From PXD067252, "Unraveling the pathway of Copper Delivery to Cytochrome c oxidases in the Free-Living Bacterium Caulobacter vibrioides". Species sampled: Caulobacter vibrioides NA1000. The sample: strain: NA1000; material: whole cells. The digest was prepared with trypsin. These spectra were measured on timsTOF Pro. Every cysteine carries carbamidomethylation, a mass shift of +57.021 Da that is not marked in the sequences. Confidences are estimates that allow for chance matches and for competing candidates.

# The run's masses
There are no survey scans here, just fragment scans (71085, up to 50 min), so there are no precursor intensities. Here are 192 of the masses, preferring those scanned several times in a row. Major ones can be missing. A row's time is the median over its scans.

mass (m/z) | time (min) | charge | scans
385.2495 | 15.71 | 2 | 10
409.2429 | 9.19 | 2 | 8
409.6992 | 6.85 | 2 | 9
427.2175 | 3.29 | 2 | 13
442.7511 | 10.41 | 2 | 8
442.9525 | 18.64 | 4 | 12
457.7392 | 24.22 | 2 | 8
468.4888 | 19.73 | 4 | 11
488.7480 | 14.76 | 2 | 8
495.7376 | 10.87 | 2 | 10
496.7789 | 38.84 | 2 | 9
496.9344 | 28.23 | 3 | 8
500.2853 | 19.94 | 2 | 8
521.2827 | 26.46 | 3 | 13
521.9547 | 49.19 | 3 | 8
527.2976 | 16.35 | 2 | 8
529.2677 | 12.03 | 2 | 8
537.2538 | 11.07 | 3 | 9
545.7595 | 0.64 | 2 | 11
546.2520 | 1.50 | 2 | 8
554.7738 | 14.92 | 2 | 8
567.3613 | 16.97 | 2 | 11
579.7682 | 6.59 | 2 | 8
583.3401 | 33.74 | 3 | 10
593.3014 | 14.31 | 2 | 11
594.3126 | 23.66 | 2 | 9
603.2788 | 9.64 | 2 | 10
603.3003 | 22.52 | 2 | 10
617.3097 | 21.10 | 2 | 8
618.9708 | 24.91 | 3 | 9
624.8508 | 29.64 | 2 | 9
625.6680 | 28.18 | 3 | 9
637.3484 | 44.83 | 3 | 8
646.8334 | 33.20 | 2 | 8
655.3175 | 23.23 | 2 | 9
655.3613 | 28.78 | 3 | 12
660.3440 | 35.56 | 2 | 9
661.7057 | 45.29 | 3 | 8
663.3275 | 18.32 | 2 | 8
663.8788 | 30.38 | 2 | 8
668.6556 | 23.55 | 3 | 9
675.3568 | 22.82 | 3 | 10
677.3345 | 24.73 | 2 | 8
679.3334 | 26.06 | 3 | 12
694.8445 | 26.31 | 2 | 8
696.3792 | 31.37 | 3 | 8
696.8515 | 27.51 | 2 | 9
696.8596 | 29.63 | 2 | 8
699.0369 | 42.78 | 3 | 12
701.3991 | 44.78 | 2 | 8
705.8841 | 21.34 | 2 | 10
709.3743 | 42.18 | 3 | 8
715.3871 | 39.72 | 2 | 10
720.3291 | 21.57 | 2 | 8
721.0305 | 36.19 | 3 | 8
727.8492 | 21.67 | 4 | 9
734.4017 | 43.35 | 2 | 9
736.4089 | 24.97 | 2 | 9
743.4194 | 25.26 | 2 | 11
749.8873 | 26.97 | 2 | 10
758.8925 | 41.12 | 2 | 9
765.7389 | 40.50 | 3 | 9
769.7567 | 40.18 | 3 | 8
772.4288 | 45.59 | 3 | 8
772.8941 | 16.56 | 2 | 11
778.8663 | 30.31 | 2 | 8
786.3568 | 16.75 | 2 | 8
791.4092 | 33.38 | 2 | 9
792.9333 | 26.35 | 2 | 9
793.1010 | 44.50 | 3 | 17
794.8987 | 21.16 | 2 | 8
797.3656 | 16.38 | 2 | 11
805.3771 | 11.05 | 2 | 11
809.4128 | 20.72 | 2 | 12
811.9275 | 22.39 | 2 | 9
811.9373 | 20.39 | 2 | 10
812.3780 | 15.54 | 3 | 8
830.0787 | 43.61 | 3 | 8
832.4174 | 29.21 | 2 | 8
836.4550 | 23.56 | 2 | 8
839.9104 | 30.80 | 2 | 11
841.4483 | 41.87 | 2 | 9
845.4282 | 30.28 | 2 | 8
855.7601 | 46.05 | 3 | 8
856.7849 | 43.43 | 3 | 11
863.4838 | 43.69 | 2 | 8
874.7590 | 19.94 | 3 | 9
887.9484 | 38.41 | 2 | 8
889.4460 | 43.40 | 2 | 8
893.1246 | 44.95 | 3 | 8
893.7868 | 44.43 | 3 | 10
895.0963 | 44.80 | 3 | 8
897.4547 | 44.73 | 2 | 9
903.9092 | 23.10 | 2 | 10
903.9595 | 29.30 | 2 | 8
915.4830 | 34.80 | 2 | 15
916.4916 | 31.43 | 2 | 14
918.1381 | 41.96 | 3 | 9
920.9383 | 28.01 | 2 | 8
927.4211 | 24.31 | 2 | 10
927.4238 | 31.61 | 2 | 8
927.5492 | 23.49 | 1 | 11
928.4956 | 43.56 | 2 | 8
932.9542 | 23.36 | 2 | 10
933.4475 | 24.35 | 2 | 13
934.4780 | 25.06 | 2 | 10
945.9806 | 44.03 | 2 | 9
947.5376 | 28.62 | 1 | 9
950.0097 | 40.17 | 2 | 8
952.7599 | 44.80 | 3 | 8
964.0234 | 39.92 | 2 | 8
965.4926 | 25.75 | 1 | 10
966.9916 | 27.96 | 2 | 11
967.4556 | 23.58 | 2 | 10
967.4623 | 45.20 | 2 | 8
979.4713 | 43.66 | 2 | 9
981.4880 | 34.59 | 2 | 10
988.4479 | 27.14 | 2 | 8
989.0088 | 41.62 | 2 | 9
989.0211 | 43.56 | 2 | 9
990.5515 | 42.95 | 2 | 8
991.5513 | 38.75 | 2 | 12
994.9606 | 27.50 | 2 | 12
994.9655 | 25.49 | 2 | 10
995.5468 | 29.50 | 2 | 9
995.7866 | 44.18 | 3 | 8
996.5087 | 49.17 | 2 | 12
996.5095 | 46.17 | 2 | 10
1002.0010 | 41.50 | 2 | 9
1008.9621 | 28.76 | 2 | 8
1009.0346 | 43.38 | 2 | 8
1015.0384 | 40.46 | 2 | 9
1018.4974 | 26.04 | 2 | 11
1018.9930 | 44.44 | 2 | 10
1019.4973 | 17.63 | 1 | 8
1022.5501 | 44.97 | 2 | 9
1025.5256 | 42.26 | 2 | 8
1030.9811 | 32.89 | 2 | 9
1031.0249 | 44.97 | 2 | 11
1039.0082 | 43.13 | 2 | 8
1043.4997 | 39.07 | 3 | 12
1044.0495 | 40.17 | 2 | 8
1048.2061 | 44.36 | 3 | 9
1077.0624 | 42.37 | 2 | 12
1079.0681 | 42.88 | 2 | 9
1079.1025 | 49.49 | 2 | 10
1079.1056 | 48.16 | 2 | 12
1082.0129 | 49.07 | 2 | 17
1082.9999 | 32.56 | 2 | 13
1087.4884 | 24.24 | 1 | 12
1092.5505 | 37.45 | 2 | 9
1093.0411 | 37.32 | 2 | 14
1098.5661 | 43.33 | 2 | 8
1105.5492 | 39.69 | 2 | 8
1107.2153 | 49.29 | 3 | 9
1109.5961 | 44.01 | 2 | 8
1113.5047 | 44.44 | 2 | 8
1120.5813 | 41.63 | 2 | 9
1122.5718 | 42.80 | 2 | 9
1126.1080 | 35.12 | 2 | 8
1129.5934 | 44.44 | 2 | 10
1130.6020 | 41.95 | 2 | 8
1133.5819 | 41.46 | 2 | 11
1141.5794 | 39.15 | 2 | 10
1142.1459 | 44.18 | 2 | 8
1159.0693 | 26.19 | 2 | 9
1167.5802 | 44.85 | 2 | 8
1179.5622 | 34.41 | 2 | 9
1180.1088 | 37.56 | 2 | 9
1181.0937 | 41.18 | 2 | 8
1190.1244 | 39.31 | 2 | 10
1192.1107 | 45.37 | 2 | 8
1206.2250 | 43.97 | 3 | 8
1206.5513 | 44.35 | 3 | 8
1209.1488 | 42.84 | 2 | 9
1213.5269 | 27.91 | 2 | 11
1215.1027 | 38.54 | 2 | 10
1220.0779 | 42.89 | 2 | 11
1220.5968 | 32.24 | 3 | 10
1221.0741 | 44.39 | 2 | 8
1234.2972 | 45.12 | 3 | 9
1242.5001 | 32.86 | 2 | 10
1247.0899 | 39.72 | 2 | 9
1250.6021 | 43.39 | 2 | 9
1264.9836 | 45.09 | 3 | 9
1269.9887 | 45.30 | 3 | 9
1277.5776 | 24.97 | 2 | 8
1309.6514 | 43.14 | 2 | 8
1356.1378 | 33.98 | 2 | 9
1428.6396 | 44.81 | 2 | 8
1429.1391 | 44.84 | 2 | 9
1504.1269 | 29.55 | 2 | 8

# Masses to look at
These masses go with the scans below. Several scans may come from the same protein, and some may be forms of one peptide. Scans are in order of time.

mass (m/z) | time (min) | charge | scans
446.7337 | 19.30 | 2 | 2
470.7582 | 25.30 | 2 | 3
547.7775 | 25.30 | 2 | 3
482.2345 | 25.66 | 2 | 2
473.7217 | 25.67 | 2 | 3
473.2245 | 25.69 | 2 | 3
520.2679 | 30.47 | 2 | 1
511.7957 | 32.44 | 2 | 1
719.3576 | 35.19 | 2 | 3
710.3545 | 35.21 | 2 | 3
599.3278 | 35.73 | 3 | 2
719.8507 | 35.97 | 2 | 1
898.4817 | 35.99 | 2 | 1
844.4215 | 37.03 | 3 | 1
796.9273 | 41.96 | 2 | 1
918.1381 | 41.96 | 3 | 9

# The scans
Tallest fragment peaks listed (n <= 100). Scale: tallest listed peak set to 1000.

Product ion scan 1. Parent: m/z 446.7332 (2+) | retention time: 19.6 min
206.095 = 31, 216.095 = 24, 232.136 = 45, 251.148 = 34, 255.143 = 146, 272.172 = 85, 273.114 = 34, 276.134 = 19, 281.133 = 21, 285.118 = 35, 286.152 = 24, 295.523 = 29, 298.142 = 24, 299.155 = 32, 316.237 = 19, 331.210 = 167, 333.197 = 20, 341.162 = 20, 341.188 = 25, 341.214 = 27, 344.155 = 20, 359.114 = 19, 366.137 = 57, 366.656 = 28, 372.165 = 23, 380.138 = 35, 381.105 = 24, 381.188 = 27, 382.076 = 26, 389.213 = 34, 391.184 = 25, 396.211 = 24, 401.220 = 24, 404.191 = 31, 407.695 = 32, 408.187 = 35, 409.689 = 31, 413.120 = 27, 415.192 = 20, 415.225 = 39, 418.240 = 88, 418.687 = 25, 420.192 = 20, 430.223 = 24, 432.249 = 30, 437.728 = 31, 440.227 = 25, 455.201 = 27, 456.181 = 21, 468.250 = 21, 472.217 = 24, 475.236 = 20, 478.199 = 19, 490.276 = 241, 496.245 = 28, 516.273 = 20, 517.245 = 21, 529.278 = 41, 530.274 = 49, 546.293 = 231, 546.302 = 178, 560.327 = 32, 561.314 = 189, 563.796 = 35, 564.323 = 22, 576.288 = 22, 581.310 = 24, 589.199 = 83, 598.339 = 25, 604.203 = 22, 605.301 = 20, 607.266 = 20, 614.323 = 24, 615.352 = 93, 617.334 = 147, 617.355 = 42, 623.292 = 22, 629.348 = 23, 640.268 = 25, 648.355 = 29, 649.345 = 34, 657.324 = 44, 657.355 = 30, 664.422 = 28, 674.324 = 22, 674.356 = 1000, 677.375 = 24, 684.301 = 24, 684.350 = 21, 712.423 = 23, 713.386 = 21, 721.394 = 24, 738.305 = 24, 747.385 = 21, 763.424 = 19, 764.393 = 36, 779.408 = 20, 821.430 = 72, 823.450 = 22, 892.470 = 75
Matched peaks:
331.210 y3
418.240 y4
546.302 y5
617.334 y6
674.356 y7
821.430 y8
276.134 b3
475.236 b5
401.220 y4-NH3
529.278 y5-NH3
657.324 y7-NH3
437.728 precursor-H2O++
892.470 precursor
344.155 int(GAQS)
404.191 int(FGAQ)
Putative IDs: {"AFGAQSVGR": "99%"}
From: TonB-dependent outer membrane channel HutA (hutA, A0A0H3CA06)

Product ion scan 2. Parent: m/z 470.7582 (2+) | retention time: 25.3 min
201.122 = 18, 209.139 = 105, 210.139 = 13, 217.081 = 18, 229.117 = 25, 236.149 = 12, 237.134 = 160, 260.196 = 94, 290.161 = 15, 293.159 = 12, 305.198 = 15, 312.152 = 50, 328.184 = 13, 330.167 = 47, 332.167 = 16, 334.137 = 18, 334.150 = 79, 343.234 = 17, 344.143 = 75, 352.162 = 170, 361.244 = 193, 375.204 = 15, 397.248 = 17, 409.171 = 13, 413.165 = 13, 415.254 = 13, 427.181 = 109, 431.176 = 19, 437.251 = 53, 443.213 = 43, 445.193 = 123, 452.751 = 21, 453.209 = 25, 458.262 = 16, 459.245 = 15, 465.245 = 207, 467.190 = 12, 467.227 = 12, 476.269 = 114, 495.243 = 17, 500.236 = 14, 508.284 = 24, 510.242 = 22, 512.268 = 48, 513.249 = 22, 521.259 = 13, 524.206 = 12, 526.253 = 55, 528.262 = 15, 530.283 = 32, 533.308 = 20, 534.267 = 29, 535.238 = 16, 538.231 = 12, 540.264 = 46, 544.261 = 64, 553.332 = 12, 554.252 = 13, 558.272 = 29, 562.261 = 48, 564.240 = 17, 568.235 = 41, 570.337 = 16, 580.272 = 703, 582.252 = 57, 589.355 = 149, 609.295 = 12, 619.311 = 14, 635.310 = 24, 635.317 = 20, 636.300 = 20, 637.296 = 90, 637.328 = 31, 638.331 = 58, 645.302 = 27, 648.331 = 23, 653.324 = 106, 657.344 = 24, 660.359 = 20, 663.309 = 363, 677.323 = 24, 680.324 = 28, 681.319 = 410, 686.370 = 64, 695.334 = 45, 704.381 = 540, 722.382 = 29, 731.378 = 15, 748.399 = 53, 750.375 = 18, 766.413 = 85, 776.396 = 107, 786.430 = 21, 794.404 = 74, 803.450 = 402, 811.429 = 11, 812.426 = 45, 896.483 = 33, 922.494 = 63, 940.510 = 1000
Matched peaks:
260.196 y2
361.244 y3
476.269 y4
589.355 y5
704.381 y6
803.450 y7
237.134 b2
352.162 b3
465.245 b4
580.272 b5
681.319 b6
794.404 b7
343.234 y3-H2O
458.262 y4-H2O
459.245 y4-NH3
686.370 y6-H2O
786.430 y7-NH3
334.150 b3-H2O
562.261 b5-H2O
663.309 b6-H2O
776.396 b7-H2O
209.139 a2
437.251 a4
653.324 a6
766.413 a7
940.510 precursor
201.122 int(DL-CO)
217.081 int(DT)
229.117 int(DL)
328.184 int(VDL)
330.167 int(LDT)
344.143 int(DLD)
443.213 int(VDLD)
445.193 int(DLDT)
Putative IDs: {"HVDLDTLK": "99%"}
From: TonB-dependent outer membrane channel HutA (hutA, A0A0H3CA06)

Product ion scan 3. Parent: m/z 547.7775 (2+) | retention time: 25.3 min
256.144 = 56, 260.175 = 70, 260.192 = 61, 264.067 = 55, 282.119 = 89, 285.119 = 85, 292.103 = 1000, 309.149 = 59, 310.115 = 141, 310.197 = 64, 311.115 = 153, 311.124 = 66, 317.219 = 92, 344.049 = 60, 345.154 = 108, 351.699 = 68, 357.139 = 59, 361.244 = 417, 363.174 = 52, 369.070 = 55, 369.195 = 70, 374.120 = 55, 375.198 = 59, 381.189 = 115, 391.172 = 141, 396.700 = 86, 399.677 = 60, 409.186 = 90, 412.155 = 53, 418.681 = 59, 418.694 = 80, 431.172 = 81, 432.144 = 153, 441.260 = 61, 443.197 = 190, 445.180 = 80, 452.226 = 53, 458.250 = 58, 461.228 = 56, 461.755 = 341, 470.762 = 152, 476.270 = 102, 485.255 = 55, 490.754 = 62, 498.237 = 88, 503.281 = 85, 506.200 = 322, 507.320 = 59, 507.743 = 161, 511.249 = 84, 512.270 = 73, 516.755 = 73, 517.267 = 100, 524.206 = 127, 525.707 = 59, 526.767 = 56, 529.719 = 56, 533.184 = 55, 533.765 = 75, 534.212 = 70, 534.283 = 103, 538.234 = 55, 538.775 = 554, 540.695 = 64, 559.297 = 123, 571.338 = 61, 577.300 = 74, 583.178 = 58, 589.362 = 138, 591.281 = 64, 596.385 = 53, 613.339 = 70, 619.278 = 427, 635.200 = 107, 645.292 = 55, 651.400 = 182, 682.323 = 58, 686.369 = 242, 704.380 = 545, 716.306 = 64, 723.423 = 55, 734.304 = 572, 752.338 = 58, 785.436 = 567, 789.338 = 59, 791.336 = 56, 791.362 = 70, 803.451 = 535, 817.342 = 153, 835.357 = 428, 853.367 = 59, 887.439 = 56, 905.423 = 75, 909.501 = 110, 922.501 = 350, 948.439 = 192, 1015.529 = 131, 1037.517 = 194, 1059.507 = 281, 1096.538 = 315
Matched peaks:
260.192 y2
361.244 y3
476.270 y4
589.362 y5
704.380 y6
803.451 y7
470.762 y8++
1037.517 y9
292.103 b3
391.172 b4
506.200 b5
619.278 b6
734.304 b7
835.357 b8
948.439 b9
571.338 y5-H2O
686.369 y6-H2O
785.436 y7-H2O
922.501 y8-H2O
461.755 y8-H2O++
716.306 b7-H2O
817.342 b8-H2O
363.174 a4
538.775 precursor-H2O++
Putative IDs: {"GD(-18.01)HVDLDTLK": "40%", "GDHVD(-18.01)LDTLK": "35%"}
From: TonB-dependent outer membrane channel HutA (hutA, A0A0H3CA06), if the peptide is right

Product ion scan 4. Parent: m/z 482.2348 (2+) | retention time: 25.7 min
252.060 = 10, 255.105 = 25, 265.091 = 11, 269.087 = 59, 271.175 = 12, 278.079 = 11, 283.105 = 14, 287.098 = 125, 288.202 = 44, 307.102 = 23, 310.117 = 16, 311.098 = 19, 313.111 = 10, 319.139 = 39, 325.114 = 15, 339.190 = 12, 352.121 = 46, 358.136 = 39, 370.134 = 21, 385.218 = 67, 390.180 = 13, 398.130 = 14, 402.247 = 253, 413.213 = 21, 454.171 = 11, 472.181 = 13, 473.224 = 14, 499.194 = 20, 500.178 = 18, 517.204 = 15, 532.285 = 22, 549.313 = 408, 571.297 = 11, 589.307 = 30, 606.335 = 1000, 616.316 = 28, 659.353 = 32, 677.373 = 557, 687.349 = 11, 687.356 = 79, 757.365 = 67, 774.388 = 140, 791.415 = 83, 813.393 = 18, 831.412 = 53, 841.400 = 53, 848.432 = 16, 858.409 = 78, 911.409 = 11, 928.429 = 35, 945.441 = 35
Matched peaks:
288.202 y2
402.247 y3
549.313 y4
606.335 y5
677.373 y6
339.190 y6++
791.415 y7
848.432 y8
287.098 b3
358.136 b4
271.175 y2-NH3
385.218 y3-NH3
532.285 y4-NH3
589.307 y5-NH3
774.388 y7-NH3
831.412 y8-NH3
269.087 b3-H2O
398.130 b5-NH3
319.139 int(GFN)
390.180 int(NAGF)
Putative IDs: {"DGNAGFNIR": "99%"}
From: TonB-dependent outer membrane channel HutA (hutA, A0A0H3CA06)

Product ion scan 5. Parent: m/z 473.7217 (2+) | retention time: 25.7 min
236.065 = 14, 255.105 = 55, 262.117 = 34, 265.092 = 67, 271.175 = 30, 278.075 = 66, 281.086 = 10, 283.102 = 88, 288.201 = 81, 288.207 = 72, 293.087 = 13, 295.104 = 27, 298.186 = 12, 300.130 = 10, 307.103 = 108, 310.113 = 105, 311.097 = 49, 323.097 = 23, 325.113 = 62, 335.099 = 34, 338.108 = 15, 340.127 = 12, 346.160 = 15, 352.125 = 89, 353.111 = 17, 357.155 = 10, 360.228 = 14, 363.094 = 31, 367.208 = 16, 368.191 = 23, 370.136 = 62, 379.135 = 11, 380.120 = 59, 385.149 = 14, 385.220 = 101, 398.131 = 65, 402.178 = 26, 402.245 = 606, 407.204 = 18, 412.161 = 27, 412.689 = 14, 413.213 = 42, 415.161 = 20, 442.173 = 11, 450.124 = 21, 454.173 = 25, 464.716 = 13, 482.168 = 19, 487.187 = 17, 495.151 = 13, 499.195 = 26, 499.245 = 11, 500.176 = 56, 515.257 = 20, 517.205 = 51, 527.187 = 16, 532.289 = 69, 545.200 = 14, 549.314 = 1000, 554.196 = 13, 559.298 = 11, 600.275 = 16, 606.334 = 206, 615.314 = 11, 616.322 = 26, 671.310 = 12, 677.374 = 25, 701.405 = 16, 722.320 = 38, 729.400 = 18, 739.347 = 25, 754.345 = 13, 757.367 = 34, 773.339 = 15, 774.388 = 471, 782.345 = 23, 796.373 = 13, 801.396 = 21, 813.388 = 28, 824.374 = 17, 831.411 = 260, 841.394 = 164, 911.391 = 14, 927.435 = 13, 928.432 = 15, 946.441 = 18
Compared with scan 4, this peptide measures about 17.03 Da lighter. Recurring here: scan 4's y2, y3, y4, y5 and y6. Shifted by that mass: scan 4's y7 to 774.388, y8 to 831.411.
Matched peaks:
288.201 y2
402.245 y3
549.314 y4
606.334 y5
677.374 y6
774.388 y7
831.411 y8
398.131 b5
545.200 b6
271.175 y2-NH3
385.220 y3-NH3
532.289 y4-NH3
757.367 y7-NH3
323.097 b4-H2O
380.120 b5-H2O
527.187 b6-H2O
370.136 a5
517.205 a6
464.716 precursor-H2O++
946.441 precursor
262.117 int(FN)
283.102 int(GN(-17.03)AG)
Putative IDs: {"DGN(-17.03)AGFNIR": "75%"}
From: TonB-dependent outer membrane channel HutA (hutA, A0A0H3CA06), if the peptide is right

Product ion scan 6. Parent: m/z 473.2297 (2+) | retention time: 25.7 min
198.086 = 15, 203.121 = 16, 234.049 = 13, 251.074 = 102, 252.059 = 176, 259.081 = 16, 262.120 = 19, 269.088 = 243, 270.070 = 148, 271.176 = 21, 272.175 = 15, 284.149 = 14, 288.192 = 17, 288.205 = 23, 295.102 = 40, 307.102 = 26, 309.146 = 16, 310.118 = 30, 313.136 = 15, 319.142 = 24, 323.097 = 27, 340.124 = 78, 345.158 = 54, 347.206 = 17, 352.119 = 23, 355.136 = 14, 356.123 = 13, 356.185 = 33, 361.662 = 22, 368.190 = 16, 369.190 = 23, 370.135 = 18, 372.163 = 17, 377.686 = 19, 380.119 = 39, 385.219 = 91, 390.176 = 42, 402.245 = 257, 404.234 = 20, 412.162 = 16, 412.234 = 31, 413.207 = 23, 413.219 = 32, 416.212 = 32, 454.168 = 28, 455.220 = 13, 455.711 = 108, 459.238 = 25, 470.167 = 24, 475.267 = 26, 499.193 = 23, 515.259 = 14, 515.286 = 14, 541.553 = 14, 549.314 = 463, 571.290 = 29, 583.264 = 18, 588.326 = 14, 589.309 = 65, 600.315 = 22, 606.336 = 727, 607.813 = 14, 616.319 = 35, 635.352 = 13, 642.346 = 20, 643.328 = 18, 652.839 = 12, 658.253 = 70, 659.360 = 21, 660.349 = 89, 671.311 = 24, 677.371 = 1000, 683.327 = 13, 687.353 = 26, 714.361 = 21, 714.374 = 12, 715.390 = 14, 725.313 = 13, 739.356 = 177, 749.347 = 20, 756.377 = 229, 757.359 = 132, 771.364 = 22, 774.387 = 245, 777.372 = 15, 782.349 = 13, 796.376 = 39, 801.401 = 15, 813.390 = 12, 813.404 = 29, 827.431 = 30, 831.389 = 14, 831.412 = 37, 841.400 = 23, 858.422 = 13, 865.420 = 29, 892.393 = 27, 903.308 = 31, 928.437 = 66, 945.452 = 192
Compared with scan 4, this peptide measures about 18.01 Da lighter. Shared peaks include scan 4's y2, y3, y4, y5 and y6. Shifted by that mass: that scan's b3 to 269.088, b4 to 340.124.
Matched peaks:
288.205 y2
402.245 y3
549.314 y4
606.336 y5
677.371 y6
269.088 b3
340.124 b4
658.253 b7
271.176 y2-NH3
385.219 y3-NH3
589.309 y5-NH3
660.349 y6-NH3
774.387 y7-NH3
831.412 y8-NH3
416.212 y8-NH3++
251.074 b3-H2O
252.059 b3-NH3
323.097 b4-NH3
380.119 b5-NH3
945.452 precursor
262.120 int(FN)
319.142 int(GFN)
390.176 int(NAGF)
Putative IDs: {"D(-18.01)GNAGFNIR": "85%"}
From: TonB-dependent outer membrane channel HutA (hutA, A0A0H3CA06)

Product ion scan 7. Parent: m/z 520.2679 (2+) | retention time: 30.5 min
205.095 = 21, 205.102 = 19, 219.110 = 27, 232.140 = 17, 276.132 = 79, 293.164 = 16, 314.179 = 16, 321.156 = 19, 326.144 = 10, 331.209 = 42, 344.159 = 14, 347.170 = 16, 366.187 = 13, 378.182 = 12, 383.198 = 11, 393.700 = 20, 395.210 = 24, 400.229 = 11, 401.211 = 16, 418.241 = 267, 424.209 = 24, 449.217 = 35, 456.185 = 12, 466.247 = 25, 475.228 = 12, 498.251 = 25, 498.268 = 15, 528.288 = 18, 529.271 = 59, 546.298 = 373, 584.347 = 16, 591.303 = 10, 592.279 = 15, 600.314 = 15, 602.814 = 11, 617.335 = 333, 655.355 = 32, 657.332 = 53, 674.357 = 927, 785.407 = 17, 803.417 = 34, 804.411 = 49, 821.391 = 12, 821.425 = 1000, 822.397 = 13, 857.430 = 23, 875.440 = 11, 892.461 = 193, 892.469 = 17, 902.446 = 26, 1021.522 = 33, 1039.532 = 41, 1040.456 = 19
Relative to scan 1, this peptide measures about 147.07 Da heavier. The peaks in common include scan 1's y3, y4, y5, y6, y7 and y8.
Matched peaks:
232.140 y2
331.209 y3
418.241 y4
546.298 y5
617.335 y6
674.357 y7
821.425 y8
892.461 y9
219.110 b2
314.179 y3-NH3
400.229 y4-H2O
401.211 y4-NH3
528.288 y5-H2O
529.271 y5-NH3
600.314 y6-NH3
657.332 y7-NH3
803.417 y8-H2O
875.440 y9-NH3
1039.532 precursor
205.095 int(FG)
276.132 int(AFG)
344.159 int(GAQS)
347.170 int(AFGA)
Putative IDs: {"FAFGAQSVGR": "99%"}
From: TonB-dependent outer membrane channel HutA (hutA, A0A0H3CA06)

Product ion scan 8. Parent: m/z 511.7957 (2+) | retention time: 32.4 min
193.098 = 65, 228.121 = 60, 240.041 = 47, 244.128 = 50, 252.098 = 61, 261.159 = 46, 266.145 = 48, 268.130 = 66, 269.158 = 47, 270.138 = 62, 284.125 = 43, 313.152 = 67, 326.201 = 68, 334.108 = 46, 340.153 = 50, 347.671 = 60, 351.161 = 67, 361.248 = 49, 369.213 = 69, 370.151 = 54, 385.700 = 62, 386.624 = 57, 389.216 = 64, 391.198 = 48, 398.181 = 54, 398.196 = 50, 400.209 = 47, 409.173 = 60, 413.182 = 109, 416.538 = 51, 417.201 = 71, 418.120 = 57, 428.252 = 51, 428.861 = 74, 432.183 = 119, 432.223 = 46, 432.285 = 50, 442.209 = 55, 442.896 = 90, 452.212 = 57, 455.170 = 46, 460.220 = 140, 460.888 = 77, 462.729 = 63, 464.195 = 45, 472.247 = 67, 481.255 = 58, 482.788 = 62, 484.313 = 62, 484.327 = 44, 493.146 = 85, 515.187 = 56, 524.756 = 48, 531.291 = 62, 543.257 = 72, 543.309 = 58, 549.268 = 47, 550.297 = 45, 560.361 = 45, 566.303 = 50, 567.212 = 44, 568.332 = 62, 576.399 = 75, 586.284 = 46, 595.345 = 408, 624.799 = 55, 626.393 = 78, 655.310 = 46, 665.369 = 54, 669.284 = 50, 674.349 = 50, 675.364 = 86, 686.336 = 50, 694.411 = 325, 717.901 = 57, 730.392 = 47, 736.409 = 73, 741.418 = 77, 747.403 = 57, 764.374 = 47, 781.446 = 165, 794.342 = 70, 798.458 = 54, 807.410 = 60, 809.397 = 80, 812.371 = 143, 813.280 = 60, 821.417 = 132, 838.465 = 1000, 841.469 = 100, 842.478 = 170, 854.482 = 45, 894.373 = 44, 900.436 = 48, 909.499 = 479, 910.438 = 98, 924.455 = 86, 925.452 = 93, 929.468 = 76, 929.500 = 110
Matched peaks:
361.248 y3
595.345 y5
694.411 y6
781.446 y7
838.465 y8
909.499 y9
428.252 b5
244.128 int(GSV)
Putative IDs: {"LAGSVSFITK": "99%"}
From: TonB-dependent outer membrane channel HutA (hutA, A0A0H3CA06)

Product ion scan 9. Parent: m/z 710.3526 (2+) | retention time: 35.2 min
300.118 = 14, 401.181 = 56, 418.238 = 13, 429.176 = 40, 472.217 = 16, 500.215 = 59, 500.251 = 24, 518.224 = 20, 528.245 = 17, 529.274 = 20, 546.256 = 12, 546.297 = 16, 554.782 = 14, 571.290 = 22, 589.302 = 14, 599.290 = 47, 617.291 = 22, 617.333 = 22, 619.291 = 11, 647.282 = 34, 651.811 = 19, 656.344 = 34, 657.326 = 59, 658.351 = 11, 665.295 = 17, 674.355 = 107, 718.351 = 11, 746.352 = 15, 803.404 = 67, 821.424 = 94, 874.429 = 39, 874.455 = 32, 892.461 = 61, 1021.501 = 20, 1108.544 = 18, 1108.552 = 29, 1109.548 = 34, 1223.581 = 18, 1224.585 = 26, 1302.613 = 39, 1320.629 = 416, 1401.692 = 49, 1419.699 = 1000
Matched peaks: no ion series assigned
Putative IDs: no reliable match

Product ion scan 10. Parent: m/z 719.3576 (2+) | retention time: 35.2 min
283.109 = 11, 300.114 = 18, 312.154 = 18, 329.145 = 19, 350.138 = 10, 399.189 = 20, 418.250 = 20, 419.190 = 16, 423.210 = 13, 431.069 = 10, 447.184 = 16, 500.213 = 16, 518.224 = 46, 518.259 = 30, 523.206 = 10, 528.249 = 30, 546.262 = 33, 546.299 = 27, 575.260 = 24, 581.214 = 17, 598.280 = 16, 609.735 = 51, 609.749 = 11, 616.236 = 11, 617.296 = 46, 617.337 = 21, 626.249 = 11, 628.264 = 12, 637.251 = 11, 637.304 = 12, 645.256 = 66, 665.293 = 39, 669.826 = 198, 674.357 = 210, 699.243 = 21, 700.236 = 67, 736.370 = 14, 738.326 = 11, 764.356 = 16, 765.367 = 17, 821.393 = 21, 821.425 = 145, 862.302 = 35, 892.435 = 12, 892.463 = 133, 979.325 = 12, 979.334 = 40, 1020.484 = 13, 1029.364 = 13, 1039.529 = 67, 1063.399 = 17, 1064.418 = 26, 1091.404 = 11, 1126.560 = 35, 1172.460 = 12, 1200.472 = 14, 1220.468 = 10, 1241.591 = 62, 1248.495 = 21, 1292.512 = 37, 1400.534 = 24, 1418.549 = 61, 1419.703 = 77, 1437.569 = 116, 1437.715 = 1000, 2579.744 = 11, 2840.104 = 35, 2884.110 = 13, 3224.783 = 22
Against scan 7, the neutral mass is about 398.18 Da heavier. Shared peaks include scan 7's y5, y6, y7, y8 and y9. Moved by the same mass: scan 7's b2 to 617.296 (b6 here).
Matched peaks:
546.299 y5
617.337 y6
674.357 y7
821.425 y8
892.463 y9
1039.529 y10
1126.560 y11
1241.591 y12
669.826 y13++
312.154 b3
399.189 b4
546.262 b5
617.296 b6
764.356 b7
821.393 b8
892.435 b9
1020.484 b10
528.249 b5-H2O
518.259 a5
736.370 a7
1437.715 precursor
350.138 int(DSF)
447.184 int(PDSF)
518.224 int(PDSFA)
665.293 int(PDSFAF)
Putative IDs: {"VPDSFAFGAQSVGR": "99%"}
From: TonB-dependent outer membrane channel HutA (hutA, A0A0H3CA06)

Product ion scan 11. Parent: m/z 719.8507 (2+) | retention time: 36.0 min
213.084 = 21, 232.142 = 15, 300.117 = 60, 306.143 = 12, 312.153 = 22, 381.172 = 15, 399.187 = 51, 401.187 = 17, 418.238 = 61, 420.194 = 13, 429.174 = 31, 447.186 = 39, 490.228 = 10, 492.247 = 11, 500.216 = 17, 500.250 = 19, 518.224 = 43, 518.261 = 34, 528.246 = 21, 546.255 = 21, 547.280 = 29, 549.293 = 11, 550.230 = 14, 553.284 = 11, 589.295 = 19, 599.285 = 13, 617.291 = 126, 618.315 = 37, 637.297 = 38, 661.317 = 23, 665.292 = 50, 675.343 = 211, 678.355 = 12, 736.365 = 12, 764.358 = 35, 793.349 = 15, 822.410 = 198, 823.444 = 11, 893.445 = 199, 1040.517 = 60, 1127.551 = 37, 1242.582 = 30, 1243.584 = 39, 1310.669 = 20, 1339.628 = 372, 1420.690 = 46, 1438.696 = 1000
Compared with scan 10, this peptide measures about 0.99 Da heavier. Recurring here: that scan's b3, b4, b5, b6 and b7. Shifted by that mass: scan 10's y5 to 547.280, y6 to 618.315, y7 to 675.343, y8 to 822.410, y9 to 893.445.
Matched peaks:
232.142 y2
418.238 y4
547.280 y5
618.315 y6
675.343 y7
822.410 y8
893.445 y9
1040.517 y10
1127.551 y11
1242.582 y12
1339.628 y13
312.153 b3
399.187 b4
546.255 b5
617.291 b6
764.358 b7
661.317 y13-H2O++
381.172 b4-H2O
528.246 b5-H2O
599.285 b6-H2O
518.261 a5
589.295 a6
736.365 a7
1438.696 precursor
300.117 int(PDS)
306.143 int(SFA)
447.186 int(PDSF)
518.224 int(PDSFA)
665.292 int(PDSFAF)
1243.584 y12 M+1
Putative IDs: {"VPDSFAFGAQ(+0.98)SVGR": "99%"}
From: TonB-dependent outer membrane channel HutA (hutA, A0A0H3CA06)

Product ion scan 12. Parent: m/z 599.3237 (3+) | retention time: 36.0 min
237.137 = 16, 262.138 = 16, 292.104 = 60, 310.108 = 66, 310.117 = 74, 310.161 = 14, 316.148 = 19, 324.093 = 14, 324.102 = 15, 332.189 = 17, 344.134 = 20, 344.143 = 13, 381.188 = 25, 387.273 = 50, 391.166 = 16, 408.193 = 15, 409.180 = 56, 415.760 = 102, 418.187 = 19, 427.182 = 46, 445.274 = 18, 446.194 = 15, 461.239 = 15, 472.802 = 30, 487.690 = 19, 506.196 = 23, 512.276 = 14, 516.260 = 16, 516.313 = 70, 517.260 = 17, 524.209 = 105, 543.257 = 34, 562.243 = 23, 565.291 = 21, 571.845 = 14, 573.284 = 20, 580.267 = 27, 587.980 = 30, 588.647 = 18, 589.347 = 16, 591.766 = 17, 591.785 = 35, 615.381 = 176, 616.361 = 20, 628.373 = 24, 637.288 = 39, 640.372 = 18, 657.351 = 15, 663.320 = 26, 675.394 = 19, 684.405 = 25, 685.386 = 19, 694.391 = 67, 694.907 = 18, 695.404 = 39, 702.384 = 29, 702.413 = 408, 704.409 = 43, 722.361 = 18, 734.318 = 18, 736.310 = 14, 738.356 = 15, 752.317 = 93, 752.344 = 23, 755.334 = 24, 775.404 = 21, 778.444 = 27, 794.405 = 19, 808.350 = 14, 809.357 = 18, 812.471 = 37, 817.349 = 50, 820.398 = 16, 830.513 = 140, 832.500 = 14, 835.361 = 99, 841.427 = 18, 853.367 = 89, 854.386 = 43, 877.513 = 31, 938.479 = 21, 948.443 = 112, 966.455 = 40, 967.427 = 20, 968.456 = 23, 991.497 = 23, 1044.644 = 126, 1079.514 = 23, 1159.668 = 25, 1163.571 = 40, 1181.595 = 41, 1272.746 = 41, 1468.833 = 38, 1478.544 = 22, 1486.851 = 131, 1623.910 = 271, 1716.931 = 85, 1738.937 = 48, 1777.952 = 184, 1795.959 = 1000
Matched peaks:
387.273 y3
516.313 y4
615.381 y5
702.413 y6
830.513 y7
415.760 y7++
1044.644 y9
1159.668 y10
1272.746 y11
694.391 y12++
1486.851 y13
1623.910 y14
812.471 y14++
1738.937 y15
310.117 b3
409.180 b4
524.209 b5
637.288 b6
752.317 b7
853.367 b8
427.182 b8++
966.455 b9
1181.595 b11
684.405 y6-H2O
685.386 y6-NH3
628.373 y11-NH3++
1468.833 y13-H2O
292.104 b3-H2O
391.166 b4-H2O
506.196 b5-H2O
734.318 b7-H2O
835.361 b8-H2O
418.187 b8-H2O++
948.443 b9-H2O
1163.571 b11-H2O
381.188 a4
1795.959 precursor
316.148 int(SVE)
344.143 int(DLD)
Putative IDs: {"GDHVDLDTLKSVEIVR": "99%"}
From: TonB-dependent outer membrane channel HutA (hutA, A0A0H3CA06)

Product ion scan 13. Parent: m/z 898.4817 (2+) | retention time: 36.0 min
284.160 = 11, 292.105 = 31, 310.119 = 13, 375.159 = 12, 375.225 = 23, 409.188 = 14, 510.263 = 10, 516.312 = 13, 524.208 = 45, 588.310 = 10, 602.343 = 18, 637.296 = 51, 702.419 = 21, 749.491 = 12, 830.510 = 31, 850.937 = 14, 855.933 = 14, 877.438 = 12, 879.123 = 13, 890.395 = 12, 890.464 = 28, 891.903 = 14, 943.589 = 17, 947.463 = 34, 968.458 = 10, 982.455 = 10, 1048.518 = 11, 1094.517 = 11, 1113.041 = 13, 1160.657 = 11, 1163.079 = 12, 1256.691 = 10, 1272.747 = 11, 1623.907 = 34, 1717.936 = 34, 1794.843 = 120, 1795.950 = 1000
The same neutral mass as scan 12, at another charge and at about the same time. The peaks in common include scan 12's b4, b5, b6, y4, y6, y7, y11 and y14.
Matched peaks:
516.312 y4
702.419 y6
830.510 y7
943.589 y8
1272.747 y11
1623.907 y14
310.119 b3
409.188 b4
524.208 b5
637.296 b6
292.105 b3-H2O
1795.950 precursor
Putative IDs: {"GDHVDLDTLKSVEIVR": "99%"}
From: TonB-dependent outer membrane channel HutA (hutA, A0A0H3CA06)

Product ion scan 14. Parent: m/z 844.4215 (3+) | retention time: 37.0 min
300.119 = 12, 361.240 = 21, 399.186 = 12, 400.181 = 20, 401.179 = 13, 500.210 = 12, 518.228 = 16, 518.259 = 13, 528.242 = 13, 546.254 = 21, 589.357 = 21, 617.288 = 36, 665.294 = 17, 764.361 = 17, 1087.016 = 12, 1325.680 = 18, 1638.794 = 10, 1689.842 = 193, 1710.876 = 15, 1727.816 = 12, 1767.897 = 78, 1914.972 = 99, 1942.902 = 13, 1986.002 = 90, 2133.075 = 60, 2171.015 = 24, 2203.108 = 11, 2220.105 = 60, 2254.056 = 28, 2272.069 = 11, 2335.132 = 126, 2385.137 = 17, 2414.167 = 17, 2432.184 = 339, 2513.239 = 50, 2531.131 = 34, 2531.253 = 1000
Compared with scan 10, this peptide measures about 1093.54 Da heavier. The peaks in common include that scan's b4, b5, b6 and b7. Moved by the same mass: scan 10's y6 to 1710.876 (y16 here), y7 to 1767.897 (y17 here), y8 to 1914.972 (y18 here), y9 to 1986.002 (y19 here), y10 to 2133.075 (y20 here).
Matched peaks:
589.357 y5
1325.680 y12
1710.876 y16
1767.897 y17
1914.972 y18
1986.002 y19
2133.075 y20
2220.105 y21
2335.132 y22
2432.184 y23
399.186 b4
546.254 b5
617.288 b6
764.361 b7
1942.902 b19
2171.015 b21
2272.069 b22
2385.137 b23
2414.167 y23-H2O
528.242 b5-H2O
2254.056 b22-H2O
518.259 a5
2531.253 precursor
300.119 int(PDS)
518.228 int(PDSFA)
665.294 int(PDSFAF)
Putative IDs: {"VPDSFAFGAQSVGRGDHVDLDTLK": "99%"}
From: TonB-dependent outer membrane channel HutA (hutA, A0A0H3CA06)

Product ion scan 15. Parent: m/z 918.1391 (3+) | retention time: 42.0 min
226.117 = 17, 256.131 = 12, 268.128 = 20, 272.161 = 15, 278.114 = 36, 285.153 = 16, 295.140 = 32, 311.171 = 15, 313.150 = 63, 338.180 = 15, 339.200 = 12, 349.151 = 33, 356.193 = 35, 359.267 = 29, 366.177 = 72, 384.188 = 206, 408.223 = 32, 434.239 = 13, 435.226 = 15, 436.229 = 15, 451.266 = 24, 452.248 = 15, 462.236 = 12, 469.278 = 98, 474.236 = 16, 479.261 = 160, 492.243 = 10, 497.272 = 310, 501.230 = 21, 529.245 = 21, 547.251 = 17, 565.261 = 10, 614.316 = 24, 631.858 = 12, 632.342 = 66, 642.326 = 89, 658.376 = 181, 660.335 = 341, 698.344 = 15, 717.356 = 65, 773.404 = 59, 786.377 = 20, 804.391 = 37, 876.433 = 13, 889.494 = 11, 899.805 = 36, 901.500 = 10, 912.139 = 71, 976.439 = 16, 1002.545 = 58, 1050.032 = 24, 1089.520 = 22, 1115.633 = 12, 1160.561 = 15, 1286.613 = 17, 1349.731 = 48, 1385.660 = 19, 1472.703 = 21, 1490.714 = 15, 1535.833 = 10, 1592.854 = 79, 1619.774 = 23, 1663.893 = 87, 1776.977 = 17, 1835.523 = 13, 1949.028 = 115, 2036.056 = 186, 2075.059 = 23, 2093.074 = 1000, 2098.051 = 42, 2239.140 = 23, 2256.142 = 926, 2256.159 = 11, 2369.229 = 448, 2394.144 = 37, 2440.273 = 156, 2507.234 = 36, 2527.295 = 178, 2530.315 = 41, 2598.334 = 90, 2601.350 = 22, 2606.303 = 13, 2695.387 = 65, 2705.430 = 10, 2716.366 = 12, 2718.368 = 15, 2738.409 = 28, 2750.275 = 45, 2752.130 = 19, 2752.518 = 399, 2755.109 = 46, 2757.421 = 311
Matched peaks:
359.267 y3
658.376 y6
773.404 y7
901.500 y8
1002.545 y9
1115.633 y10
631.858 y11++
1349.731 y12
1535.833 y14
1592.854 y15
1663.893 y16
1776.977 y17
1949.028 y19
2036.056 y20
2093.074 y21
2256.142 y22
2369.229 y23
2440.273 y24
2527.295 y25
2598.334 y26
2695.387 y27
226.117 b3
313.150 b4
384.188 b5
497.272 b6
660.335 b7
717.356 b8
804.391 b9
976.439 b11
1089.520 b12
1160.561 b13
1490.714 b17
2394.144 b25
2507.234 b26
2606.303 b27
272.161 y5-H2O++
2075.059 y21-H2O
295.140 b4-H2O
366.177 b5-H2O
479.261 b6-H2O
642.326 b7-H2O
786.377 b9-H2O
1286.613 b15-H2O
1385.660 b16-H2O
1472.703 b17-H2O
1619.774 b18-H2O
356.193 a5
469.278 a6
632.342 a7
912.139 precursor-H2O+++
256.131 int(PAS)
435.226 int(SALY)
Putative IDs: {"GPASALYGSDGLAGSVSFITKDPSDIVK": "99%"}
From: TonB-dependent outer membrane channel HutA (hutA, A0A0H3CA06)

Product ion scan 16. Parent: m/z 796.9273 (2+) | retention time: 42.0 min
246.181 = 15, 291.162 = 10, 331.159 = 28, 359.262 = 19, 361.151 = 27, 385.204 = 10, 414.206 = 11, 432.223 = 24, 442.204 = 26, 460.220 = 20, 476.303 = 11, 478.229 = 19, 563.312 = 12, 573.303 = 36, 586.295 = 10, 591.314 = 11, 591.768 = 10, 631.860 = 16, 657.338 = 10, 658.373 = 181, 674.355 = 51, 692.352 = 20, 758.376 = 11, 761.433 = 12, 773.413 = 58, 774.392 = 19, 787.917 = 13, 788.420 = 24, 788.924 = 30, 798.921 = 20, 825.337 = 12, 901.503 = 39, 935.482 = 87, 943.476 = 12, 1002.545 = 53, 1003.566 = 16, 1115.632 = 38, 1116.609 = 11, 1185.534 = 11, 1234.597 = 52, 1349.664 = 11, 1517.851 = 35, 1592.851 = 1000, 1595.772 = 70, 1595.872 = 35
Relative to scan 15, this peptide measures about 1159.56 Da lighter. The peaks in common include scan 15's y3, y6, y7, y8, y9, y10 and y11++. Moved by the same mass: scan 15's b17 to 331.159 (b4 here), b25 to 1234.597 (b12 here).
Matched peaks:
246.181 y2
359.262 y3
658.373 y6
773.413 y7
901.503 y8
1002.545 y9
1115.632 y10
631.860 y11++
331.159 b4
478.229 b5
591.314 b6
692.352 b7
935.482 b9
1234.597 b12
674.355 b13++
1517.851 y14-H2O
460.220 b5-H2O
573.303 b6-H2O
787.917 precursor-H2O++
788.420 precursor-NH3++
1592.851 precursor
788.924 precursor-NH3++ M+1
Putative IDs: {"GSVSFITKDPSDIVK": "99%"}
From: TonB-dependent outer membrane channel HutA (hutA, A0A0H3CA06)

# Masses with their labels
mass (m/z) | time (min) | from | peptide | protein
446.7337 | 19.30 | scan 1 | AFGAQSVGR | hutA
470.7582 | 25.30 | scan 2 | HVDLDTLK | hutA
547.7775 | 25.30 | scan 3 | GD(-18.01)HVDLDTLK (only a guess) | hutA, if the peptide is right
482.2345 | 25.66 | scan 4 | DGNAGFNIR | hutA
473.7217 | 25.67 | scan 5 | DGN(-17.03)AGFNIR (uncertain) | hutA, if the peptide is right
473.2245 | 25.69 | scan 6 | D(-18.01)GNAGFNIR | hutA
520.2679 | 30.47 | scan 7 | FAFGAQSVGR | hutA
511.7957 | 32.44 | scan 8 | LAGSVSFITK | hutA
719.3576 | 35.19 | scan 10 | VPDSFAFGAQSVGR | hutA
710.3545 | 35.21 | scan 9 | not assigned | -
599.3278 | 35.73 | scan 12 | GDHVDLDTLKSVEIVR | hutA
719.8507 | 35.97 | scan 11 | VPDSFAFGAQ(+0.98)SVGR | hutA
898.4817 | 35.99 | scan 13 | GDHVDLDTLKSVEIVR | hutA
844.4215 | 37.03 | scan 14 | VPDSFAFGAQSVGRGDHVDLDTLK | hutA
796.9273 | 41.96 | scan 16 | GSVSFITKDPSDIVK | hutA
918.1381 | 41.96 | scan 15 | GPASALYGSDGLAGSVSFITKDPSDIVK | hutA

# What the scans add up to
- Scans 1, 2, 4, 6, 7, 8, 10, 11, 12, 13, 14, 15 and 16: 10 peptides of TonB-dependent outer membrane channel HutA (hutA, A0A0H3CA06). These scans cover residues 102-110 and 126-183 of its 733 residues. Scans 3 and 5 may belong here too.